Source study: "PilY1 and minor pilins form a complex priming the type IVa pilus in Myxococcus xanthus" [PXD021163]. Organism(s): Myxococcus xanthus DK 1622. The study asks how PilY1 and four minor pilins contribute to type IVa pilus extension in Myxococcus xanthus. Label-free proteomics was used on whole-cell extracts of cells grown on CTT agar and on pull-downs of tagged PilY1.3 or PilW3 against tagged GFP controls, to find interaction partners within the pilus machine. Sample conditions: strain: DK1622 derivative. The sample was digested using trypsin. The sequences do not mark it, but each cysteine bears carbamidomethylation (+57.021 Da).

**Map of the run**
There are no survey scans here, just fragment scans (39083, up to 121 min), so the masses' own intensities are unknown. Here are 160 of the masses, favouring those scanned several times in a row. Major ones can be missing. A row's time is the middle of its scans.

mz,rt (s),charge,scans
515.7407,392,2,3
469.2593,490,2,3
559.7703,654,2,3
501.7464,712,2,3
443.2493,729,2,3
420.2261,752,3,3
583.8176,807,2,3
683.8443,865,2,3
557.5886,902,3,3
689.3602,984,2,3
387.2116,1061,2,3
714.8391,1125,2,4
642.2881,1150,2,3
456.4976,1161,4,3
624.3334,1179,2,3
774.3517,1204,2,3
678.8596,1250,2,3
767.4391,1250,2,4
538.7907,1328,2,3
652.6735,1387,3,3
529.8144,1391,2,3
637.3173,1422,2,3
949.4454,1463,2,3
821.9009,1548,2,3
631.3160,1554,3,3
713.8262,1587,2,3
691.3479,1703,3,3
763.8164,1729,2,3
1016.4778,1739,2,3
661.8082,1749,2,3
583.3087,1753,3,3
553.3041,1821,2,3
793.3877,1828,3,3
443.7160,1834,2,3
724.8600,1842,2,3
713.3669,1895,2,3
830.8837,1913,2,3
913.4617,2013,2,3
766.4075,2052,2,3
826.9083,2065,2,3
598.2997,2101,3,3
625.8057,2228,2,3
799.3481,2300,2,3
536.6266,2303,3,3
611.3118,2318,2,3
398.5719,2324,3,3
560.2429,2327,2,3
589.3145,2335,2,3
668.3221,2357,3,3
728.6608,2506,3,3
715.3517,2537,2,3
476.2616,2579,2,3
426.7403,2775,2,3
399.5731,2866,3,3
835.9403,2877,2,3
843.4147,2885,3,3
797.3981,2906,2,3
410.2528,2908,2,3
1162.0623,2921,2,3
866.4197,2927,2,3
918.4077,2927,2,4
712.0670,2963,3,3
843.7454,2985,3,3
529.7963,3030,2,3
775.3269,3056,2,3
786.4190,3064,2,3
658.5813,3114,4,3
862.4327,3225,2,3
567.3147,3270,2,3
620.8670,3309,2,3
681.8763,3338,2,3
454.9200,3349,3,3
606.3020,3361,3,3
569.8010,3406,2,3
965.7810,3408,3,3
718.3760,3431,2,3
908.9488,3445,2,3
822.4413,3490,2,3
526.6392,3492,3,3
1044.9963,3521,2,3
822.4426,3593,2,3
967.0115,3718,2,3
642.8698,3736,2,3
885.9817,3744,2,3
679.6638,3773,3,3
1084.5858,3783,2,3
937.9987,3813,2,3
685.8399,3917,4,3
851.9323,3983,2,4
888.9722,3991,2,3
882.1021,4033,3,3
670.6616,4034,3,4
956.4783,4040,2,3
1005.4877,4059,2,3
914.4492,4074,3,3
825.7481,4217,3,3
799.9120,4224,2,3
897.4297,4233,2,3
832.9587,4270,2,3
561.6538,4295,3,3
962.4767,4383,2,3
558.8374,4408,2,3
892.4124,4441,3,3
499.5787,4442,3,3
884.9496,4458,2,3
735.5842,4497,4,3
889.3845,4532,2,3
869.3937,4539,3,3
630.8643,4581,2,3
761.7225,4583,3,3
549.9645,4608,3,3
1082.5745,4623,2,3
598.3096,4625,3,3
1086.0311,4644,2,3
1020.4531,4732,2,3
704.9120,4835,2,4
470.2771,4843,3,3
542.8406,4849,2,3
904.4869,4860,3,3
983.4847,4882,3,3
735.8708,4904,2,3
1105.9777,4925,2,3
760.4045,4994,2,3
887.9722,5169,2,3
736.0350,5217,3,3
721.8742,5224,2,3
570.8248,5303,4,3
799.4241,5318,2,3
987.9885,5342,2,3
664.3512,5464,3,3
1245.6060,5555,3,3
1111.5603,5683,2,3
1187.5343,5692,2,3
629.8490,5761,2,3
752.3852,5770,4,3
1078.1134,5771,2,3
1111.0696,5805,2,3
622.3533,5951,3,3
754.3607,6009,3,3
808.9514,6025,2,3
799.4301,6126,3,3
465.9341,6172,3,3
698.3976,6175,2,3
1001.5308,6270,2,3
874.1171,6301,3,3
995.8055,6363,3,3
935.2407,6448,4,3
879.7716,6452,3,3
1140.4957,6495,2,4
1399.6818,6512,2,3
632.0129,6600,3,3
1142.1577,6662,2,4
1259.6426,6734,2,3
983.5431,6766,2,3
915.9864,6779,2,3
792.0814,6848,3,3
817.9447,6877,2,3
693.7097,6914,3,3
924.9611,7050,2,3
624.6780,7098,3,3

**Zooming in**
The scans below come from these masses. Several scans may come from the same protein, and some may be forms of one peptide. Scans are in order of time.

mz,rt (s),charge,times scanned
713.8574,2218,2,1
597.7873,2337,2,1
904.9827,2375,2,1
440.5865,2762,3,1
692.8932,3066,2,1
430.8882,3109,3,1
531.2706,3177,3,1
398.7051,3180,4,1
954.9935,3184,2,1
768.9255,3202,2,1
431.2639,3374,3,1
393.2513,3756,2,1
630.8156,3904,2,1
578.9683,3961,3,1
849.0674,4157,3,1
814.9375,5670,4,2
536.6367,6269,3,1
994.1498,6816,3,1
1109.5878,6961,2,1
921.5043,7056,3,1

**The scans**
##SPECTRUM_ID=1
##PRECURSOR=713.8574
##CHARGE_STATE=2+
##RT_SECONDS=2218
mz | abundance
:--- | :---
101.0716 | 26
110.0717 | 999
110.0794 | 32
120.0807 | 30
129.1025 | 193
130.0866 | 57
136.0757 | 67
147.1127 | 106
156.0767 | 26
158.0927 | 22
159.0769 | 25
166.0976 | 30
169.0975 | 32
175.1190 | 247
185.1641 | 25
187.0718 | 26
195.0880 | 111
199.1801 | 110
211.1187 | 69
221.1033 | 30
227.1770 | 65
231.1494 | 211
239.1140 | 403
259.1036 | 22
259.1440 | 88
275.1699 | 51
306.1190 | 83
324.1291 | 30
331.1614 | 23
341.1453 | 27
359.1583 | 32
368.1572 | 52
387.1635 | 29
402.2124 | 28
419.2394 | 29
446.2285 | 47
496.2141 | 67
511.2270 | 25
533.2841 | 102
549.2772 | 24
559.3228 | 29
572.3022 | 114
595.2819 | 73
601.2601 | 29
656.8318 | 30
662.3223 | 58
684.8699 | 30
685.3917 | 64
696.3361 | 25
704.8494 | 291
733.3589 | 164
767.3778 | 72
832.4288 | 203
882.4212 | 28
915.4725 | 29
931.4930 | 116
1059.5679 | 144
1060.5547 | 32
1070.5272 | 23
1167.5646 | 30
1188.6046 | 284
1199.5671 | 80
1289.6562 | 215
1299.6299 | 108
What it could be:
- HTEQVVAENPFR: 0.99
From: Amidohydrolase-related domain-containing protein (MXAN_5572, Q1D0W2)
Assignments: 101.0716 = immonium Q; 110.0717 = immonium H; 120.0807 = immonium F; 158.0927 = y1-NH3; 175.1190 = y1; 211.1187 = a2; 221.1033 = b2-H2O; 239.1140 = b2; 341.1453 = ENP internal; 359.1583 = TEQ internal; 368.1572 = b3; 402.2124 = y3-NH3; 419.2394 = y3; 496.2141 = b4; 533.2841 = y4; 595.2819 = b5; 662.3223 = y5; 704.8494 = prec-H2O^2; 733.3589 = y6; 832.4288 = y7; 931.4930 = y8; 1059.5679 = y9; 1188.6046 = y10; 1289.6562 = y11

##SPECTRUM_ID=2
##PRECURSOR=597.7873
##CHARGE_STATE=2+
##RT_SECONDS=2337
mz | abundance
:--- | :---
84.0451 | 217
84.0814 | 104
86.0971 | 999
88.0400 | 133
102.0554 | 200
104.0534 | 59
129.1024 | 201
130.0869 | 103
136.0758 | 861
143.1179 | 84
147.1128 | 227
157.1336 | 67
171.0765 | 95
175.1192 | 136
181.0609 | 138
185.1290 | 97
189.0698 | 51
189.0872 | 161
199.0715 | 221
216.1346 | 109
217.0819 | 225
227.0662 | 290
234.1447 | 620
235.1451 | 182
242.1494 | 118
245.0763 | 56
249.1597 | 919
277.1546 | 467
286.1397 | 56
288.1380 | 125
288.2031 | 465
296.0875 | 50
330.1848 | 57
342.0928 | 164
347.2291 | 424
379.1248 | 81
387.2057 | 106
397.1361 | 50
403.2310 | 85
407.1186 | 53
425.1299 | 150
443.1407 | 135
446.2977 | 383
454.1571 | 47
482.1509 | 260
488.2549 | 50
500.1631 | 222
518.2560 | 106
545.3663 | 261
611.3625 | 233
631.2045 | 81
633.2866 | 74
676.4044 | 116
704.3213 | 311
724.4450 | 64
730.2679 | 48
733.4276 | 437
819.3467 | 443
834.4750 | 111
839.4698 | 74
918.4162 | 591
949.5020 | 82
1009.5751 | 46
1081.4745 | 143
What it could be:
- IYVDADDDLR: 0.99
From: Uridine kinase (udk, Q1D4T9)
Assignments: 86.0971 = immonium L/I; 88.0400 = immonium D; 136.0758 = immonium Y; 175.1192 = y1; 249.1597 = a2; 277.1546 = b2; 286.1397 = VDA internal; 288.2031 = y2; 403.2310 = y3; 518.2560 = y4; 633.2866 = y5; 704.3213 = y6; 819.3467 = y7; 918.4162 = y8; 1081.4745 = y9
Probably mixed in: IAGIDLPPNKR (2+), giving 185.1290 = b2; 242.1494 = b3; 611.3625 = y5; 724.4450 = y6; 839.4698 = y7; 1009.5751 = y9

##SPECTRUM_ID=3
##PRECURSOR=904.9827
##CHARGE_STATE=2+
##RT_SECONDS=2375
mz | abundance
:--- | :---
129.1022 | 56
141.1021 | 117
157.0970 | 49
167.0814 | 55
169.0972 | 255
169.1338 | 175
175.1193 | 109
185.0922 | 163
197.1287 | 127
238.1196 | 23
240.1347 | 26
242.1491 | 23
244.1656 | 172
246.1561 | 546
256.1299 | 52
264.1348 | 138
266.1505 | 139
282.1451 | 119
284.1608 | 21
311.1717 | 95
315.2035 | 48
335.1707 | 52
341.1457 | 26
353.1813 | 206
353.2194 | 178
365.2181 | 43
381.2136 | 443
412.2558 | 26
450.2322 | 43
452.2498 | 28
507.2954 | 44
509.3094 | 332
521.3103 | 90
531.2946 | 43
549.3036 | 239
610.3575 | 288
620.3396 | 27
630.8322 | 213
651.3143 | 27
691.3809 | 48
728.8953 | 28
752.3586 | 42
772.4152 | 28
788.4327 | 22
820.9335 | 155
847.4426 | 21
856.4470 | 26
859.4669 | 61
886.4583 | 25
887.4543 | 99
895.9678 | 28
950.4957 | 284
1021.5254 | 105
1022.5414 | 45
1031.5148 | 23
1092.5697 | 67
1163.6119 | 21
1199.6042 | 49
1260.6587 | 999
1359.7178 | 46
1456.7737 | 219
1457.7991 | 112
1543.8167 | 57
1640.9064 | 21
What it could be:
- PAPSPVPAAAPQDTPPAPK: 0.90
Assignments: 129.1022 = y1-H2O; 141.1021 = a2; 157.0970 = PS-CO internal; 167.0814 = PS-H2O internal; 169.0972 = b2; 169.1338 = PV-CO internal; 185.0922 = PS internal; 197.1287 = PV internal; 238.1196 = APS-H2O internal; 240.1347 = PAA internal; 244.1656 = y2; 256.1299 = APS internal; 264.1348 = PSP-H2O internal; 266.1505 = b3; 282.1451 = PSP internal; 284.1608 = SPV internal; 311.1717 = PAAA internal; 315.2035 = y3; 335.1707 = b4-H2O; 341.1457 = PQD internal; 353.1813 = b4; 365.2181 = PVPA internal; 381.2136 = PSPV internal; 412.2558 = y4; 450.2322 = b5; 507.2954 = PVPAAA internal; 509.3094 = y5; 521.3103 = a6; 531.2946 = b6-H2O; 549.3036 = b6; 610.3575 = y6; 630.8322 = y13^2; 728.8953 = y15^2; 772.4152 = y16^2; 788.4327 = b9; 820.9335 = y17^2; 847.4426 = y18-H2O^2; 856.4470 = y18^2; 859.4669 = b10; 895.9678 = prec-H2O^2; 950.4957 = y9; 1021.5254 = y10; 1092.5697 = y11; 1163.6119 = y12; 1199.6042 = b13; 1260.6587 = y13; 1359.7178 = y14; 1456.7737 = y15; 1543.8167 = y16

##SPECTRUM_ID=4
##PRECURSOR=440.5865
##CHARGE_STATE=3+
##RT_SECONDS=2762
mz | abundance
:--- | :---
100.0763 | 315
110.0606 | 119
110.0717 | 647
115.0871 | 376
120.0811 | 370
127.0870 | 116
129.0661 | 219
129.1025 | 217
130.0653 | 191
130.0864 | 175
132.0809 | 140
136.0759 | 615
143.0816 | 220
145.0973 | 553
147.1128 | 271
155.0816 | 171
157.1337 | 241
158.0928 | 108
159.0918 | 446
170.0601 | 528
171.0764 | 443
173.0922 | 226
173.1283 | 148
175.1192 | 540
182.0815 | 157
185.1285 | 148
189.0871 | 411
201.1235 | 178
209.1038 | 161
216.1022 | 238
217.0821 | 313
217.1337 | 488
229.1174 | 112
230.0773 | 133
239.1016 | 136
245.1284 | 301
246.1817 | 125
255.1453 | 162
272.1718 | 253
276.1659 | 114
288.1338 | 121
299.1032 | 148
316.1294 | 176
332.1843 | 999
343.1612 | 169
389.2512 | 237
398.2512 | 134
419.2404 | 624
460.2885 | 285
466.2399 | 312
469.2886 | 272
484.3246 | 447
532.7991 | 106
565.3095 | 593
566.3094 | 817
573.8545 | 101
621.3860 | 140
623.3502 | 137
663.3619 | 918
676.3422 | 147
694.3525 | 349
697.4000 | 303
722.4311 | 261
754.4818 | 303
What it could be:
- AALNDITHPLVR: 0.95
From: Dephospho-CoA kinase (coaE, Q1D7Z3)
Assignments: 110.0717 = immonium H; 115.0871 = a2; 143.0816 = b2; 158.0928 = y1-NH3; 175.1192 = y1; 484.3246 = y4; 532.7991 = y9^2; 621.3860 = y5; 722.4311 = y6
Probably mixed in: RQLALDYAITR (3+), giving 276.1659 = y2; 389.2512 = y3; 398.2512 = b3; 460.2885 = y4; 469.2886 = b4; 623.3502 = y5; 697.4000 = b6

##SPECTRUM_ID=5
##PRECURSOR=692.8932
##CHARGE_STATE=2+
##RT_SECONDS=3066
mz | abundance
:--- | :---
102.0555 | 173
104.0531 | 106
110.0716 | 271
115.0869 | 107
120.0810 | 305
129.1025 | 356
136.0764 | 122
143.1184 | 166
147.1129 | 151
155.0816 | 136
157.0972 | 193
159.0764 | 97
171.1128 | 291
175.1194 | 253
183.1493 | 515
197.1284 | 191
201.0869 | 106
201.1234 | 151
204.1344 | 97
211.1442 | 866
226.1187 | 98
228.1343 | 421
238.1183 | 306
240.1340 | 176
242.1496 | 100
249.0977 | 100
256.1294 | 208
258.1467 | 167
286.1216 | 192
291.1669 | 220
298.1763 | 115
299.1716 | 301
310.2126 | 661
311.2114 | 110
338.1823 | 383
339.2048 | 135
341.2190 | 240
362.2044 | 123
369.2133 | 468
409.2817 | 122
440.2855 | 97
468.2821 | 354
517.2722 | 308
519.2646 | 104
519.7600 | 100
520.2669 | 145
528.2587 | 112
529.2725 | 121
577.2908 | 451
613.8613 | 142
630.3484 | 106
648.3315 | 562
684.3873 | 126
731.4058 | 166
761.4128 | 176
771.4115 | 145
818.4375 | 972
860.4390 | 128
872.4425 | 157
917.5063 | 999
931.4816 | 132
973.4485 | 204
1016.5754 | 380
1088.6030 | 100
What it could be:
- ASPLVVGIAGGTASGK: 0.99
From: Uridine kinase (udk, Q1D4T9)
Assignments: 129.1025 = y1-H2O; 143.1184 = GI-CO internal; 147.1129 = y1; 157.0972 = VG internal; 159.0764 = b2; 171.1128 = GI internal; 183.1493 = PL-CO internal; 204.1344 = y2; 211.1442 = PL internal; 228.1343 = a3; 238.1183 = b3-H2O; 242.1496 = GIA internal; 256.1294 = b3; 291.1669 = y3; 298.1763 = SPL internal; 299.1716 = GIAG internal; 310.2126 = PLV internal; 341.2190 = a4; 362.2044 = y4; 369.2133 = b4; 409.2817 = PLVV internal; 440.2855 = a5; 468.2821 = b5; 577.2908 = y7; 613.8613 = y14^2; 648.3315 = y8; 684.3873 = prec-NH3^2; 761.4128 = y9; 818.4375 = y10; 917.5063 = y11; 1016.5754 = y12

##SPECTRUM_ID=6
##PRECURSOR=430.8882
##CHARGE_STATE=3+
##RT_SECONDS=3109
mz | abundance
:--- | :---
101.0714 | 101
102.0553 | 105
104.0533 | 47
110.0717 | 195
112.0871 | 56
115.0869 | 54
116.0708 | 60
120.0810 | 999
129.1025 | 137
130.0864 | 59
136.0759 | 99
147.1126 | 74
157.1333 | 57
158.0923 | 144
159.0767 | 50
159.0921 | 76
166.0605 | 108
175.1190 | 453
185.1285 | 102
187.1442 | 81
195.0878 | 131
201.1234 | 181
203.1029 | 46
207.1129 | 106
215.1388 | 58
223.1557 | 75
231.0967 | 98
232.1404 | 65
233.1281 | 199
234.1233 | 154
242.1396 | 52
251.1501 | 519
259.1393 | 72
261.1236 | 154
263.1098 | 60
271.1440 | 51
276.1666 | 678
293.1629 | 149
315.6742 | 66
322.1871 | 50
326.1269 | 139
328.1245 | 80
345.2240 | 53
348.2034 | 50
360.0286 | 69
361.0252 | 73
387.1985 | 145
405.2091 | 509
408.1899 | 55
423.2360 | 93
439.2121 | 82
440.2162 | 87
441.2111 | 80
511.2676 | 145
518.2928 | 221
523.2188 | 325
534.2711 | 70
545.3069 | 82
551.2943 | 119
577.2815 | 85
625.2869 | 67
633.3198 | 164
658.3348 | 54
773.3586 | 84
What it could be:
- LHPYFDLETR: 0.99
From: Uncharacterized protein (MXAN_1916, Q1DB13)
Assignments: 102.0553 = immonium E; 110.0717 = immonium H; 112.0871 = immonium R-NH3; 120.0810 = immonium F; 136.0759 = immonium Y; 158.0923 = y1-NH3; 175.1190 = y1; 203.1029 = ET-CO internal; 223.1557 = a2; 231.0967 = ET internal; 233.1281 = PY-CO internal; 251.1501 = b2; 259.1393 = y2-NH3; 261.1236 = PY internal; 276.1666 = y2; 348.2034 = b3; 387.1985 = y3-H2O; 405.2091 = y3; 408.1899 = PYF internal; 511.2676 = b4; 518.2928 = y4; 523.2188 = PYFD internal; 633.3198 = y5; 658.3348 = b5; 773.3586 = b6
Probably mixed in: GHMLPSIQTFR (3+), giving 195.0878 = b2; 322.1871 = y2; 326.1269 = b3; 423.2360 = y3; 439.2121 = b4; 551.2943 = y4

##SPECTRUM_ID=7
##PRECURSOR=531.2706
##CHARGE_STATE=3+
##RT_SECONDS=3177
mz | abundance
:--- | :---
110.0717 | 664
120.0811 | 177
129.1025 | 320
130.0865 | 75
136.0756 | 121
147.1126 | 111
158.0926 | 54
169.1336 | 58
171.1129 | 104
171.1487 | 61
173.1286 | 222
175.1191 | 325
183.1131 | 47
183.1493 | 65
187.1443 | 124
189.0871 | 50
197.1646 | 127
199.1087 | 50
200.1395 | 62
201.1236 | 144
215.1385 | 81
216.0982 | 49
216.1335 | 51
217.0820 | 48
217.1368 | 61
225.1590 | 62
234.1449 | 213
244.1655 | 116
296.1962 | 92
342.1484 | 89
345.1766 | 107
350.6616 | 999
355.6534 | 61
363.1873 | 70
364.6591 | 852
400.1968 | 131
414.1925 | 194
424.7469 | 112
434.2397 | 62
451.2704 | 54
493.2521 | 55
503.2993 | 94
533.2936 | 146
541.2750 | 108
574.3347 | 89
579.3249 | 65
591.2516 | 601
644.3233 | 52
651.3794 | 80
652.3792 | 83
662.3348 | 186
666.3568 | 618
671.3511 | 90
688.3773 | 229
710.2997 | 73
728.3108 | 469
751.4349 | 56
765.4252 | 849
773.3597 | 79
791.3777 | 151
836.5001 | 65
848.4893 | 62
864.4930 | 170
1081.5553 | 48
What it could be:
- GRDFDHVVSQYLR: 0.99
From: Uridine kinase (udk, Q1D4T9)
Assignments: 110.0717 = immonium H; 120.0811 = immonium F; 136.0756 = immonium Y; 158.0926 = y1-NH3; 175.1191 = y1; 216.0982 = SQ internal; 355.6534 = b6-H2O^2; 364.6591 = b6^2; 414.1925 = b7^2; 434.2397 = y3-NH3; 451.2704 = y3; 579.3249 = y4; 591.2516 = b5; 666.3568 = y5; 710.2997 = b6-H2O; 728.3108 = b6; 765.4252 = y6; 864.4930 = y7

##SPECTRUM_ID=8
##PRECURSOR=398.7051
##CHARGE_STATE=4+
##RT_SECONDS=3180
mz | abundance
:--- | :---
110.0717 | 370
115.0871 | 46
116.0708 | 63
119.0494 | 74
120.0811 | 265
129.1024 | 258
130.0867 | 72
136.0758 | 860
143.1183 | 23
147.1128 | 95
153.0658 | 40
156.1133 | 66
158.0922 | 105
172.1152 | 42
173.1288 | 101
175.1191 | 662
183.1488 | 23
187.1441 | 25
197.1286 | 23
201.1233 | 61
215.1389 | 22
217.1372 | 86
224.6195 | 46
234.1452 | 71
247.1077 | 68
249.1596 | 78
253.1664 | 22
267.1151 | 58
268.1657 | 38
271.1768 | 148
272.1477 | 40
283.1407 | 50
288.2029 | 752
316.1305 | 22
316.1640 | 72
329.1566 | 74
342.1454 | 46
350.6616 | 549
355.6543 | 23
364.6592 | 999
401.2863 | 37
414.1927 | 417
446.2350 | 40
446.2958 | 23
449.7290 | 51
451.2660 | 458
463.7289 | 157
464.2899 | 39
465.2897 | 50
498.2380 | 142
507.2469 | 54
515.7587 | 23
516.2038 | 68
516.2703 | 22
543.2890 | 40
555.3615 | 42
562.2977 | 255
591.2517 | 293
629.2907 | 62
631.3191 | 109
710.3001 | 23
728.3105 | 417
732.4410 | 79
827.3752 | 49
Same neutral mass as scan 7, in a different charge state and at about the same time. The peaks in common include that scan's b5, b6, b6^2, b7^2, y1 and y3.
What it could be:
- GRDFDHVVSQYLR: 0.99
From: Uridine kinase (udk, Q1D4T9)
Assignments: 110.0717 = immonium H; 120.0811 = immonium F; 136.0758 = immonium Y; 158.0922 = y1-NH3; 175.1191 = y1; 271.1768 = y2-NH3; 288.2029 = y2; 329.1566 = b3; 355.6543 = b6-H2O^2; 364.6592 = b6^2; 414.1927 = b7^2; 451.2660 = y3; 463.7289 = b8^2; 498.2380 = b9-H2O^2; 507.2469 = b9^2; 562.2977 = y4-NH3; 591.2517 = b5; 710.3001 = b6-H2O; 728.3105 = b6; 827.3752 = b7

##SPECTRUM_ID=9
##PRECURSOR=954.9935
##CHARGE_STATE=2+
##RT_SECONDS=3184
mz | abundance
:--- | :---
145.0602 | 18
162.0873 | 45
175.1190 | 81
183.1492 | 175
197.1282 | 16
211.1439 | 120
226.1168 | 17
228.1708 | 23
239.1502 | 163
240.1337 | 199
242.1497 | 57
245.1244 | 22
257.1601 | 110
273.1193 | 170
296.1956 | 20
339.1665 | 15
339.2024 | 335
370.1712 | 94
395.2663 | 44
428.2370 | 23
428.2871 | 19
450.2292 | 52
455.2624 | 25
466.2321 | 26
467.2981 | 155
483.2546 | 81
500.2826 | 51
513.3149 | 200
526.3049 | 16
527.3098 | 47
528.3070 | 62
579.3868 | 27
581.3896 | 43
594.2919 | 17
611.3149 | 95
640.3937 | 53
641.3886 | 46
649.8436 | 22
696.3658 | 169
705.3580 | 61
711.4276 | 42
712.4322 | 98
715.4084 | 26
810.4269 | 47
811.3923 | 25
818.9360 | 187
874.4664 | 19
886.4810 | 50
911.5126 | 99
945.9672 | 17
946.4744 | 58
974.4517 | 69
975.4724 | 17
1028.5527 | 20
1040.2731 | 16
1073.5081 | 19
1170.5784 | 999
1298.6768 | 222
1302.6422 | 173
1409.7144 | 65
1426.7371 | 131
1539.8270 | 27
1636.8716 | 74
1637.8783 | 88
What it could be:
- SGQPIQKPVYDFVTSSR: 0.99
From: Uridine kinase (udk, Q1D4T9)
Assignments: 145.0602 = b2; 175.1190 = y1; 183.1492 = PI-CO internal; 197.1282 = PV internal; 211.1439 = PI internal; 226.1168 = QP internal; 242.1497 = IQ internal; 245.1244 = a3; 257.1601 = QK internal; 273.1193 = b3; 339.2024 = QPI internal; 370.1712 = b4; 450.2292 = y4; 455.2624 = a5; 466.2321 = b5-NH3; 467.2981 = PIQK internal; 483.2546 = b5; 594.2919 = b6-NH3; 611.3149 = b6; 649.8436 = y11^2; 696.3658 = y6; 705.3580 = y12-NH3^2; 810.4269 = y14-NH3^2; 811.3923 = y7; 818.9360 = y14^2; 946.4744 = prec-NH3^2; 974.4517 = y8; 1170.5784 = y10; 1298.6768 = y11; 1409.7144 = y12-NH3; 1426.7371 = y12; 1539.8270 = y13; 1636.8716 = y14; 1637.8783 = y14+i

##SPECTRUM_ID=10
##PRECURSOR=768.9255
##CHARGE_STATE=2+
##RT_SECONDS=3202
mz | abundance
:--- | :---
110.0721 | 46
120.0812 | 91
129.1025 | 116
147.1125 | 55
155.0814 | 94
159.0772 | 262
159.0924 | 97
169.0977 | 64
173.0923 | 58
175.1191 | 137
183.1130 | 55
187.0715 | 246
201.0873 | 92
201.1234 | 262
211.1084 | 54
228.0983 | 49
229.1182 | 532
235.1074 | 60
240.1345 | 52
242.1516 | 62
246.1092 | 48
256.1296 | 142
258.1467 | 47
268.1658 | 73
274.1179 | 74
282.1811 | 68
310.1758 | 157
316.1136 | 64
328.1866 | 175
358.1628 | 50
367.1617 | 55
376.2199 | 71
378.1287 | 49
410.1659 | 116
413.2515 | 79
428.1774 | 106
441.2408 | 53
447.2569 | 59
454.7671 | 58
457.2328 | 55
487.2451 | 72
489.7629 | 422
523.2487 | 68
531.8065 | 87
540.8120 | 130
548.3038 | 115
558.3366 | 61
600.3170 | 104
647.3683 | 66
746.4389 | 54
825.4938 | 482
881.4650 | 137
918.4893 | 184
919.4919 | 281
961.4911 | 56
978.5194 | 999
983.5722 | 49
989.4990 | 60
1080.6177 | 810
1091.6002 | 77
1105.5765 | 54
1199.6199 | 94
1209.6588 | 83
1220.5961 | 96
What it could be:
- EVVEPGTPGLAAVAAR: 0.90
From: Dephospho-CoA kinase (coaE, Q1D7Z3)
Assignments: 175.1191 = y1; 201.1234 = a2; 211.1084 = b2-H2O; 229.1182 = b2; 242.1516 = GLA internal; 256.1296 = PGT internal; 268.1658 = PGL internal; 310.1758 = b3-H2O; 328.1866 = b3; 413.2515 = y9^2; 454.7671 = y10-H2O^2; 457.2328 = b4; 531.8065 = y12-H2O^2; 540.8120 = y12^2; 558.3366 = y6; 825.4938 = y9; 961.4911 = b10-H2O; 983.5722 = y11; 1080.6177 = y12; 1209.6588 = y13

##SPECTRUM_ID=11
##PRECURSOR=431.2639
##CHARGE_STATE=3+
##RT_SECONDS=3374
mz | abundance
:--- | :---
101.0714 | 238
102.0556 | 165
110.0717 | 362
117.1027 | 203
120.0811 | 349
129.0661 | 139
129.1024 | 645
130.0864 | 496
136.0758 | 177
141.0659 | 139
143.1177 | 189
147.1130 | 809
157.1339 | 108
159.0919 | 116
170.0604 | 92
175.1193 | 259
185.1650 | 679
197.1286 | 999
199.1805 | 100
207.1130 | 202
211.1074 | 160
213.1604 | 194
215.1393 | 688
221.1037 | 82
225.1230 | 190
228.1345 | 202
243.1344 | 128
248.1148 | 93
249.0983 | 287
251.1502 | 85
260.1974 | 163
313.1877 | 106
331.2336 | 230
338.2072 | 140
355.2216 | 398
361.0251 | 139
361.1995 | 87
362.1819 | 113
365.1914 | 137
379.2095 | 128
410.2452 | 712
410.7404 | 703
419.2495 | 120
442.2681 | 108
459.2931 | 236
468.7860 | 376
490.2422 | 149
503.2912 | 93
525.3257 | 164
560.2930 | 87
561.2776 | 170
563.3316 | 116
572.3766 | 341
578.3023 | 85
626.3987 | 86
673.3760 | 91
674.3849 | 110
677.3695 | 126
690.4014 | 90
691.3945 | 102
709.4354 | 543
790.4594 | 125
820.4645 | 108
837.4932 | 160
What it could be:
- ELLVQHLQALK: 0.99
From: Uridine kinase (udk, Q1D4T9)
Assignments: 101.0714 = immonium Q; 102.0556 = a1; 110.0717 = immonium H; 129.1024 = y1-H2O; 130.0864 = y1-NH3; 147.1130 = y1; 185.1650 = LV-CO internal; 213.1604 = LV internal; 215.1393 = a2; 225.1230 = b2-H2O; 228.1345 = VQ internal; 243.1344 = b2; 251.1502 = HL internal; 260.1974 = y2; 313.1877 = LQA internal; 331.2336 = y3; 338.2072 = b3-H2O; 355.2216 = y6^2; 365.1914 = VQH internal; 379.2095 = QHL internal; 410.7404 = y7-NH3^2; 419.2495 = y7^2; 442.2681 = y4-NH3; 459.2931 = y4; 468.7860 = y8^2; 525.3257 = y9^2; 572.3766 = y5; 709.4354 = y6; 820.4645 = y7-NH3; 837.4932 = y7

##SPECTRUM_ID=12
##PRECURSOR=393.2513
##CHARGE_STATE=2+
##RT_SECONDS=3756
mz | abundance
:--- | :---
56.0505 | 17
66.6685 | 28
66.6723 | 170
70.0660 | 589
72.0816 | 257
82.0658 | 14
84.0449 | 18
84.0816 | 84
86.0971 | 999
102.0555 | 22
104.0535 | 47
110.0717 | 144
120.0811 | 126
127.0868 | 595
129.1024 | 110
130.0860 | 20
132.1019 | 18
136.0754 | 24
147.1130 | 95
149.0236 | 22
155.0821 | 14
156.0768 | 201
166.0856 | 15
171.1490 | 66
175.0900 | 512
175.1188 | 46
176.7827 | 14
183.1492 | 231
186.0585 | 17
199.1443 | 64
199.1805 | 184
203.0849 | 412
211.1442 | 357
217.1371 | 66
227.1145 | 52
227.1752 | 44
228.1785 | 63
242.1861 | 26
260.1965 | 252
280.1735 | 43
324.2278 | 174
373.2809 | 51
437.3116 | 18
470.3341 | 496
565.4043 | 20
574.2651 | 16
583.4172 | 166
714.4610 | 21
What it could be:
- AMIPLLK: 0.99
From: Peroxisomal trans-2-enoyl-CoA reductase (MXAN_0078, Q1DG62)
Assignments: 70.0660 = immonium P; 84.0816 = immonium K-NH3; 86.0971 = immonium L/I; 104.0535 = immonium M; 129.1024 = y1-H2O; 130.0860 = y1-NH3; 147.1130 = y1; 175.0900 = a2; 183.1492 = IP-CO internal; 199.1805 = LL-CO internal; 203.0849 = b2; 211.1442 = IP internal; 227.1752 = LL internal; 242.1861 = y2-H2O; 260.1965 = y2; 324.2278 = IPL internal; 373.2809 = y3; 437.3116 = IPLL internal; 470.3341 = y4; 583.4172 = y5; 714.4610 = y6

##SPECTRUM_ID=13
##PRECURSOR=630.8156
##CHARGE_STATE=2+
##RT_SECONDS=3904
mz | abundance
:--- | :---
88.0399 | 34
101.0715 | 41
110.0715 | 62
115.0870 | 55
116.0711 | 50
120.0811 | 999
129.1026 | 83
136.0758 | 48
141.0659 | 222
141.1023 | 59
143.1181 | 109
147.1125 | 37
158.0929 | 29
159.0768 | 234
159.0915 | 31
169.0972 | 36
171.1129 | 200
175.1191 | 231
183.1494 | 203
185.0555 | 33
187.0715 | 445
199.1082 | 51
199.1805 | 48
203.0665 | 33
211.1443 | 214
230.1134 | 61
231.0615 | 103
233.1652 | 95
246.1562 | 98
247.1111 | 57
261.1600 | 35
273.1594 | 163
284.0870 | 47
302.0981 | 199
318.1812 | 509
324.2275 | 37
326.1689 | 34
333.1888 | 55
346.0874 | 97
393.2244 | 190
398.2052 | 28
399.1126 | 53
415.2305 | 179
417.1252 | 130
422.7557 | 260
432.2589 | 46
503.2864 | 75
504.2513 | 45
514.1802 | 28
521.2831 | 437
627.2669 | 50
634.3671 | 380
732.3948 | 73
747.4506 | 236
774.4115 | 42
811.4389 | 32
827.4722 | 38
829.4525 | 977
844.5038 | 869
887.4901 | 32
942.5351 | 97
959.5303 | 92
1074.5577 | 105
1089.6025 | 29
What it could be:
- ADDDPLIQFAR: 0.90
Assignments: 88.0399 = immonium D; 101.0715 = immonium Q; 120.0811 = immonium F; 158.0929 = y1-NH3; 159.0768 = a2; 175.1191 = y1; 183.1494 = PL-CO internal; 187.0715 = b2; 203.0665 = DD-CO internal; 211.1443 = PL internal; 231.0615 = DD internal; 246.1562 = y2; 284.0870 = b3-H2O; 302.0981 = b3; 324.2275 = PLI internal; 326.1689 = DPL internal; 346.0874 = DDD internal; 393.2244 = y3; 399.1126 = b4-H2O; 417.1252 = b4; 422.7557 = y7^2; 504.2513 = y4-NH3; 514.1802 = b5; 521.2831 = y4; 627.2669 = b6; 634.3671 = y5; 747.4506 = y6; 827.4722 = y7-NH3; 844.5038 = y7; 959.5303 = y8; 1074.5577 = y9

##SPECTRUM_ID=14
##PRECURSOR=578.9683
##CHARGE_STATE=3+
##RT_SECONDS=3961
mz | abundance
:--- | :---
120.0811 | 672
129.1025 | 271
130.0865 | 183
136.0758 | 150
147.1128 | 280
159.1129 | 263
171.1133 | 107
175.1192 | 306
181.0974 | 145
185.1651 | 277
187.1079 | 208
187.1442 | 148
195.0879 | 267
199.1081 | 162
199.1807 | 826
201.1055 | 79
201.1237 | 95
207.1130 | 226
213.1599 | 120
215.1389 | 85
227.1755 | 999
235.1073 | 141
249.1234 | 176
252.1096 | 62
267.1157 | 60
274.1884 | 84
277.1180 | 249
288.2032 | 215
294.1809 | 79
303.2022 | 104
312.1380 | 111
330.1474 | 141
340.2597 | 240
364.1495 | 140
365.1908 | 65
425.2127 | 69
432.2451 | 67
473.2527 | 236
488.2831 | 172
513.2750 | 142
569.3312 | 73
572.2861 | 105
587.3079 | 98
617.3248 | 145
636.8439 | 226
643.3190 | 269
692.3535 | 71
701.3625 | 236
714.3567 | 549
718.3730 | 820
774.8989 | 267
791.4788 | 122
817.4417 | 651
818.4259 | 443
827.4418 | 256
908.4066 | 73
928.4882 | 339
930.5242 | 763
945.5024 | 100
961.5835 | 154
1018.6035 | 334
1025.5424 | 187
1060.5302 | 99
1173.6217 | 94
What it could be:
- VSFEVLDIRDEEGVK: 0.99
From: Peroxisomal trans-2-enoyl-CoA reductase (MXAN_0078, Q1DG62)
Assignments: 120.0811 = immonium F; 129.1025 = y1-H2O; 130.0865 = y1-NH3; 147.1128 = y1; 159.1129 = a2; 187.1079 = b2; 303.2022 = y3; 330.1474 = y6-NH3^2; 364.1495 = SFE internal; 432.2451 = y4; 473.2527 = y8^2; 587.3079 = y10^2; 636.8439 = y11^2; 643.3190 = b11-H2O^2; 692.3535 = y12-H2O^2; 701.3625 = y12^2; 774.8989 = y13^2; 818.4259 = y14^2; 945.5024 = y8; 1060.5302 = y9; 1173.6217 = y10
Probably mixed in: LLLVTEAEIR (2+), giving 175.1192 = y1; 227.1755 = b2; 288.2032 = y2; 340.2597 = b3; 488.2831 = y4; 617.3248 = y5; 718.3730 = y6; 817.4417 = y7; 930.5242 = y8

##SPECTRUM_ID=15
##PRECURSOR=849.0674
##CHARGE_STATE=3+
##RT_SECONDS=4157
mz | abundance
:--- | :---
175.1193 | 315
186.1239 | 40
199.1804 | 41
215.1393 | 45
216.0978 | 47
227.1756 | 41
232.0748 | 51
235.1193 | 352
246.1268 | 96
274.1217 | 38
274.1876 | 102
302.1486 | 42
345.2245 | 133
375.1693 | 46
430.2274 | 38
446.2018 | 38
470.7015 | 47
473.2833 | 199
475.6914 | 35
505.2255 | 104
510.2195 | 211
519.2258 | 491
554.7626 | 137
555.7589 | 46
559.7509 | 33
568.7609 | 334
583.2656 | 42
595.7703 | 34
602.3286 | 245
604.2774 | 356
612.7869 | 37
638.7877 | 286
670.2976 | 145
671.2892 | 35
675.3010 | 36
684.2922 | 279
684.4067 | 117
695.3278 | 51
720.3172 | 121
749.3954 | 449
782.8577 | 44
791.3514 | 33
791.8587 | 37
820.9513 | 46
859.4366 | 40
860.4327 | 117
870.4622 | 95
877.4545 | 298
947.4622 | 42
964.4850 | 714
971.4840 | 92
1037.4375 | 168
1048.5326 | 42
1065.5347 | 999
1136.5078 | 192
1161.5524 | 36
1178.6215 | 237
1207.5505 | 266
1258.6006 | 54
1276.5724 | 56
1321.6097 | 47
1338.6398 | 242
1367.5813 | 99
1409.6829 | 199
What it could be: no confident match

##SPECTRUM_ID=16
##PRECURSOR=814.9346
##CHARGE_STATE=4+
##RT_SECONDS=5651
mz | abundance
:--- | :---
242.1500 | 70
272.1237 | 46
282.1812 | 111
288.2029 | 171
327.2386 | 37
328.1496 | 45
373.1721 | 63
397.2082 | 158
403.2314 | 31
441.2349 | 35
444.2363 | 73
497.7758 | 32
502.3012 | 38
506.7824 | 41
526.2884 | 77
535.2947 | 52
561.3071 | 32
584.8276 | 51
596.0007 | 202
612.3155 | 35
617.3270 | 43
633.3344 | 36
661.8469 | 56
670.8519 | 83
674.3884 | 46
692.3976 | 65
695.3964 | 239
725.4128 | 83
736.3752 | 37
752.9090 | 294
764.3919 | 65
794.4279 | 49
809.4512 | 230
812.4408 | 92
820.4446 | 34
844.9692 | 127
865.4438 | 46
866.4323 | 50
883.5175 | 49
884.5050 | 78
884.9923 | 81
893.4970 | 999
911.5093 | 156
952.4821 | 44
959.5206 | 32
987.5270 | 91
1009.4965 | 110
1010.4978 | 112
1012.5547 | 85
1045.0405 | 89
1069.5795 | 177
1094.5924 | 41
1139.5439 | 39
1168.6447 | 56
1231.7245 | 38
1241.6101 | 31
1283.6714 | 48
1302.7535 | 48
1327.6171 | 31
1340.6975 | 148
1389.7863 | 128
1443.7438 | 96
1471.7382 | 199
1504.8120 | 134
What it could be: unknown
Some peaks fit a peptide that may have been co-isolated: AIGIGYVPTELSTEGSTFDVDIR (3+), giving 242.1500 = b3; 288.2029 = y2; 403.2314 = y3; 502.3012 = y4; 617.3270 = y5; 674.3884 = b7; 764.3919 = y6; 865.4438 = y7; 1009.4965 = y9

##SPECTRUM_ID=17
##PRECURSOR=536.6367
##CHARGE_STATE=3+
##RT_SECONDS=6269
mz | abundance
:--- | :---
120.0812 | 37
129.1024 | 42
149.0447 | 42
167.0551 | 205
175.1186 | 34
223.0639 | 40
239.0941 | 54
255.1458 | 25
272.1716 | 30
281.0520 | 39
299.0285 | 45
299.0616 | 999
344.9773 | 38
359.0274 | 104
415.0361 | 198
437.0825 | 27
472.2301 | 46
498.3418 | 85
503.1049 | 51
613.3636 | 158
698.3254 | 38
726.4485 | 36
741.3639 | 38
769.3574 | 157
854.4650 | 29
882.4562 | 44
What it could be:
- RWEPEALLDLIPR: 0.99
From: Long-chain-fatty-acid-CoA ligase (MXAN_0216, Q1DFS5)
Assignments: 175.1186 = y1; 255.1458 = y2-NH3; 272.1716 = y2; 472.2301 = b3; 498.3418 = y4; 613.3636 = y5; 698.3254 = b5; 726.4485 = y6; 741.3639 = a6; 769.3574 = b6; 882.4562 = b7

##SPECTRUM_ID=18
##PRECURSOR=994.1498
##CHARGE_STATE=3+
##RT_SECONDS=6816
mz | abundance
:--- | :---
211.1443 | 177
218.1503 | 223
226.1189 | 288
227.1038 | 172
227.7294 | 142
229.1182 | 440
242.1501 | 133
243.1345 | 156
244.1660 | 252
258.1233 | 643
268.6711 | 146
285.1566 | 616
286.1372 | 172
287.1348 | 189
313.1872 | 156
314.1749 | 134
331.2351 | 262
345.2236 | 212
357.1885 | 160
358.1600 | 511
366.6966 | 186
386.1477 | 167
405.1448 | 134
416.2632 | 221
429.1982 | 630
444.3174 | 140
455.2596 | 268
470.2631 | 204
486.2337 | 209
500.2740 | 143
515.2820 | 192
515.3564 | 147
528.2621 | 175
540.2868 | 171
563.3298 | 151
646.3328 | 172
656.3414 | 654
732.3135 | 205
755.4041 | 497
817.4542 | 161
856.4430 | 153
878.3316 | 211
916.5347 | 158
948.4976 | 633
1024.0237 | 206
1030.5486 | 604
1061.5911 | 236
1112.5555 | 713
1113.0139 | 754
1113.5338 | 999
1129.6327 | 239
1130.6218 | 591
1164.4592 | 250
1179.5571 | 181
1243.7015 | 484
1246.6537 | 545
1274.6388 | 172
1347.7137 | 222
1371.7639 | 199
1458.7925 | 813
What it could be: none found

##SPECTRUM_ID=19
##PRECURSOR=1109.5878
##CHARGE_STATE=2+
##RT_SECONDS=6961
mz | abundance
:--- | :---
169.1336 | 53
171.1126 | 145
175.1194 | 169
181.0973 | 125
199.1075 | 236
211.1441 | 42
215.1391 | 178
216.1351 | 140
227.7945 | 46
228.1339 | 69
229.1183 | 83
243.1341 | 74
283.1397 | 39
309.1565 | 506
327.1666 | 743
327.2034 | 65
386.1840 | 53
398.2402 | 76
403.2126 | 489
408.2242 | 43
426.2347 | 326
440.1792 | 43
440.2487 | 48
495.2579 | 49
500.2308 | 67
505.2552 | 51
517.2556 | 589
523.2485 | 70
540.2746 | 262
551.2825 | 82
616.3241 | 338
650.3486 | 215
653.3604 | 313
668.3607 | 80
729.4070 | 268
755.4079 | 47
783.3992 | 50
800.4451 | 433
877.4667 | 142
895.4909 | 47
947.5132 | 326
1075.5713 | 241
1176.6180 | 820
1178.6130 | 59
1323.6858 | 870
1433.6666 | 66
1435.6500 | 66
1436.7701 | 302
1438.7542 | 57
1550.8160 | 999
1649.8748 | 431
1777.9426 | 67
What it could be:
- ELPTQVNLFTQFAIVNPMR: 0.99
From: Amidohydrolase-related domain-containing protein (MXAN_5572, Q1D0W2)
Assignments: 171.1126 = PT-CO internal; 175.1194 = y1; 181.0973 = PT-H2O internal; 199.1075 = PT internal; 211.1441 = LP internal; 215.1391 = a2; 228.1339 = QV internal; 243.1341 = b2; 309.1565 = PTQ-H2O internal; 327.1666 = PTQ internal; 327.2034 = VNL internal; 386.1840 = y3-NH3; 398.2402 = AIVN internal; 403.2126 = y3; 426.2347 = PTQV internal; 440.2487 = LPTQ internal; 500.2308 = y4-NH3; 517.2556 = y4; 540.2746 = PTQVN internal; 551.2825 = b5-H2O; 616.3241 = y5; 650.3486 = b6-H2O; 653.3604 = PTQVNL internal; 668.3607 = b6; 729.4070 = y6; 800.4451 = y7; 895.4909 = b8; 947.5132 = y8; 1075.5713 = y9; 1176.6180 = y10; 1323.6858 = y11; 1436.7701 = y12; 1550.8160 = y13; 1649.8748 = y14; 1777.9426 = y15

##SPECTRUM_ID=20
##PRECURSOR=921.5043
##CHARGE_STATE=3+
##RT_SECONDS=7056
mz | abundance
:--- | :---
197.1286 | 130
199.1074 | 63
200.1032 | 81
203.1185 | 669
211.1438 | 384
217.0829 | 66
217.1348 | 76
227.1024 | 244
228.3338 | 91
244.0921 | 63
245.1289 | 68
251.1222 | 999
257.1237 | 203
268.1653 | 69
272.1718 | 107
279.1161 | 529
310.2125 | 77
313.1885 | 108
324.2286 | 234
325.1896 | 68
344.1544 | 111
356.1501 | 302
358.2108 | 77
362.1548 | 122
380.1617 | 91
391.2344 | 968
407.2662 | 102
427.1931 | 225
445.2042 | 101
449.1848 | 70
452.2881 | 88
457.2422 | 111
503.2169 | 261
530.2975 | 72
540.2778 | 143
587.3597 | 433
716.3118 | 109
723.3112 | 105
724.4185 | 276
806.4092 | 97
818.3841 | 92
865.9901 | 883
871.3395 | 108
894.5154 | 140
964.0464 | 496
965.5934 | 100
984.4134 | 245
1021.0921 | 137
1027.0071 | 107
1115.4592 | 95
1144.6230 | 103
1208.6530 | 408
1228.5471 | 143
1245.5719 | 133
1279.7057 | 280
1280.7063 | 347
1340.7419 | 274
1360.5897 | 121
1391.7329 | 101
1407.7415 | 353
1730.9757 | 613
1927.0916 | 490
What it could be:
- FMTSGGAALPVPLIQAWQAVHPVPFK: 0.90
From: Long-chain-fatty-acid-CoA ligase (MXAN_0216, Q1DFS5)
Assignments: 197.1286 = PV internal; 200.1032 = QA internal; 211.1438 = LP internal; 217.1348 = PF-CO internal; 245.1289 = PF internal; 251.1222 = a2; 257.1237 = GGAA internal; 279.1161 = b2; 310.2125 = LPV internal; 313.1885 = IQA internal; 324.2286 = PLI internal; 362.1548 = b3-H2O; 380.1617 = b3; 391.2344 = y3; 407.2662 = LPVP internal; 449.1848 = b4-H2O; 452.2881 = PLIQ internal; 587.3597 = y5; 723.3112 = b8; 724.4185 = y6; 818.3841 = b9-H2O; 865.9901 = y15^2; 894.5154 = y8; 964.0464 = y17^2; 1208.6530 = y10; 1279.7057 = y11; 1280.7063 = y11+i; 1407.7415 = y12; 1730.9757 = y15; 1927.0916 = y17

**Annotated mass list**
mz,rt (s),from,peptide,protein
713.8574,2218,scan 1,HTEQVVAENPFR,Amidohydrolase-related domain-containing protein (Q1D0W2)
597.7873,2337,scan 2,IYVDADDDLR,udk
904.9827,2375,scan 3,PAPSPVPAAAPQDTPPAPK,-
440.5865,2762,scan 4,AALNDITHPLVR,coaE
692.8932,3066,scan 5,ASPLVVGIAGGTASGK,udk
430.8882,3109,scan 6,LHPYFDLETR,Uncharacterized protein (Q1DB13)
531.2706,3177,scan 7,GRDFDHVVSQYLR,udk
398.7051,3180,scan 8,GRDFDHVVSQYLR,udk
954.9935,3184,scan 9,SGQPIQKPVYDFVTSSR,udk
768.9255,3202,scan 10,EVVEPGTPGLAAVAAR,coaE
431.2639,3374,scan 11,ELLVQHLQALK,udk
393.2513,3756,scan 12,AMIPLLK,Peroxisomal trans-2-enoyl-CoA reductase (Q1DG62)
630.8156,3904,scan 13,ADDDPLIQFAR,-
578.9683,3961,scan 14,VSFEVLDIRDEEGVK,Peroxisomal trans-2-enoyl-CoA reductase (Q1DG62)
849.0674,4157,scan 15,unknown,-
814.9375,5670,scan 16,unknown,-
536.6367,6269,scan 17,RWEPEALLDLIPR,Long-chain-fatty-acid-CoA ligase (Q1DFS5)
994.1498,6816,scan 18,unknown,-
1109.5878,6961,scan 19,ELPTQVNLFTQFAIVNPMR,Amidohydrolase-related domain-containing protein (Q1D0W2)
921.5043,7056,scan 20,FMTSGGAALPVPLIQAWQAVHPVPFK,Long-chain-fatty-acid-CoA ligase (Q1DFS5)

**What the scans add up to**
- Scans 1 and 19: 2 peptides of Amidohydrolase-related domain-containing protein (MXAN_5572, Q1D0W2). These scans cover residues 271-282 and 582-600 of its 669 residues.
- Scans 2, 5, 7, 8, 9 and 11: 5 peptides of Uridine kinase (udk, Q1D4T9). These scans cover residues 2-17, 67-94, 128-137 and 150-162 of its 211 residues.
- Scans 4 and 10: 2 peptides of Dephospho-CoA kinase (coaE, Q1D7Z3). These scans cover residues 37-52 and 80-91 of its 198 residues.
- Scans 12 and 14: 2 peptides of Peroxisomal trans-2-enoyl-CoA reductase (MXAN_0078, Q1DG62). These scans cover residues 65-79 and 210-216 of its 292 residues.
- Scans 17 and 20: 2 peptides of Long-chain-fatty-acid-CoA ligase (MXAN_0216, Q1DFS5). These scans cover residues 238-250 and 282-307 of its 519 residues.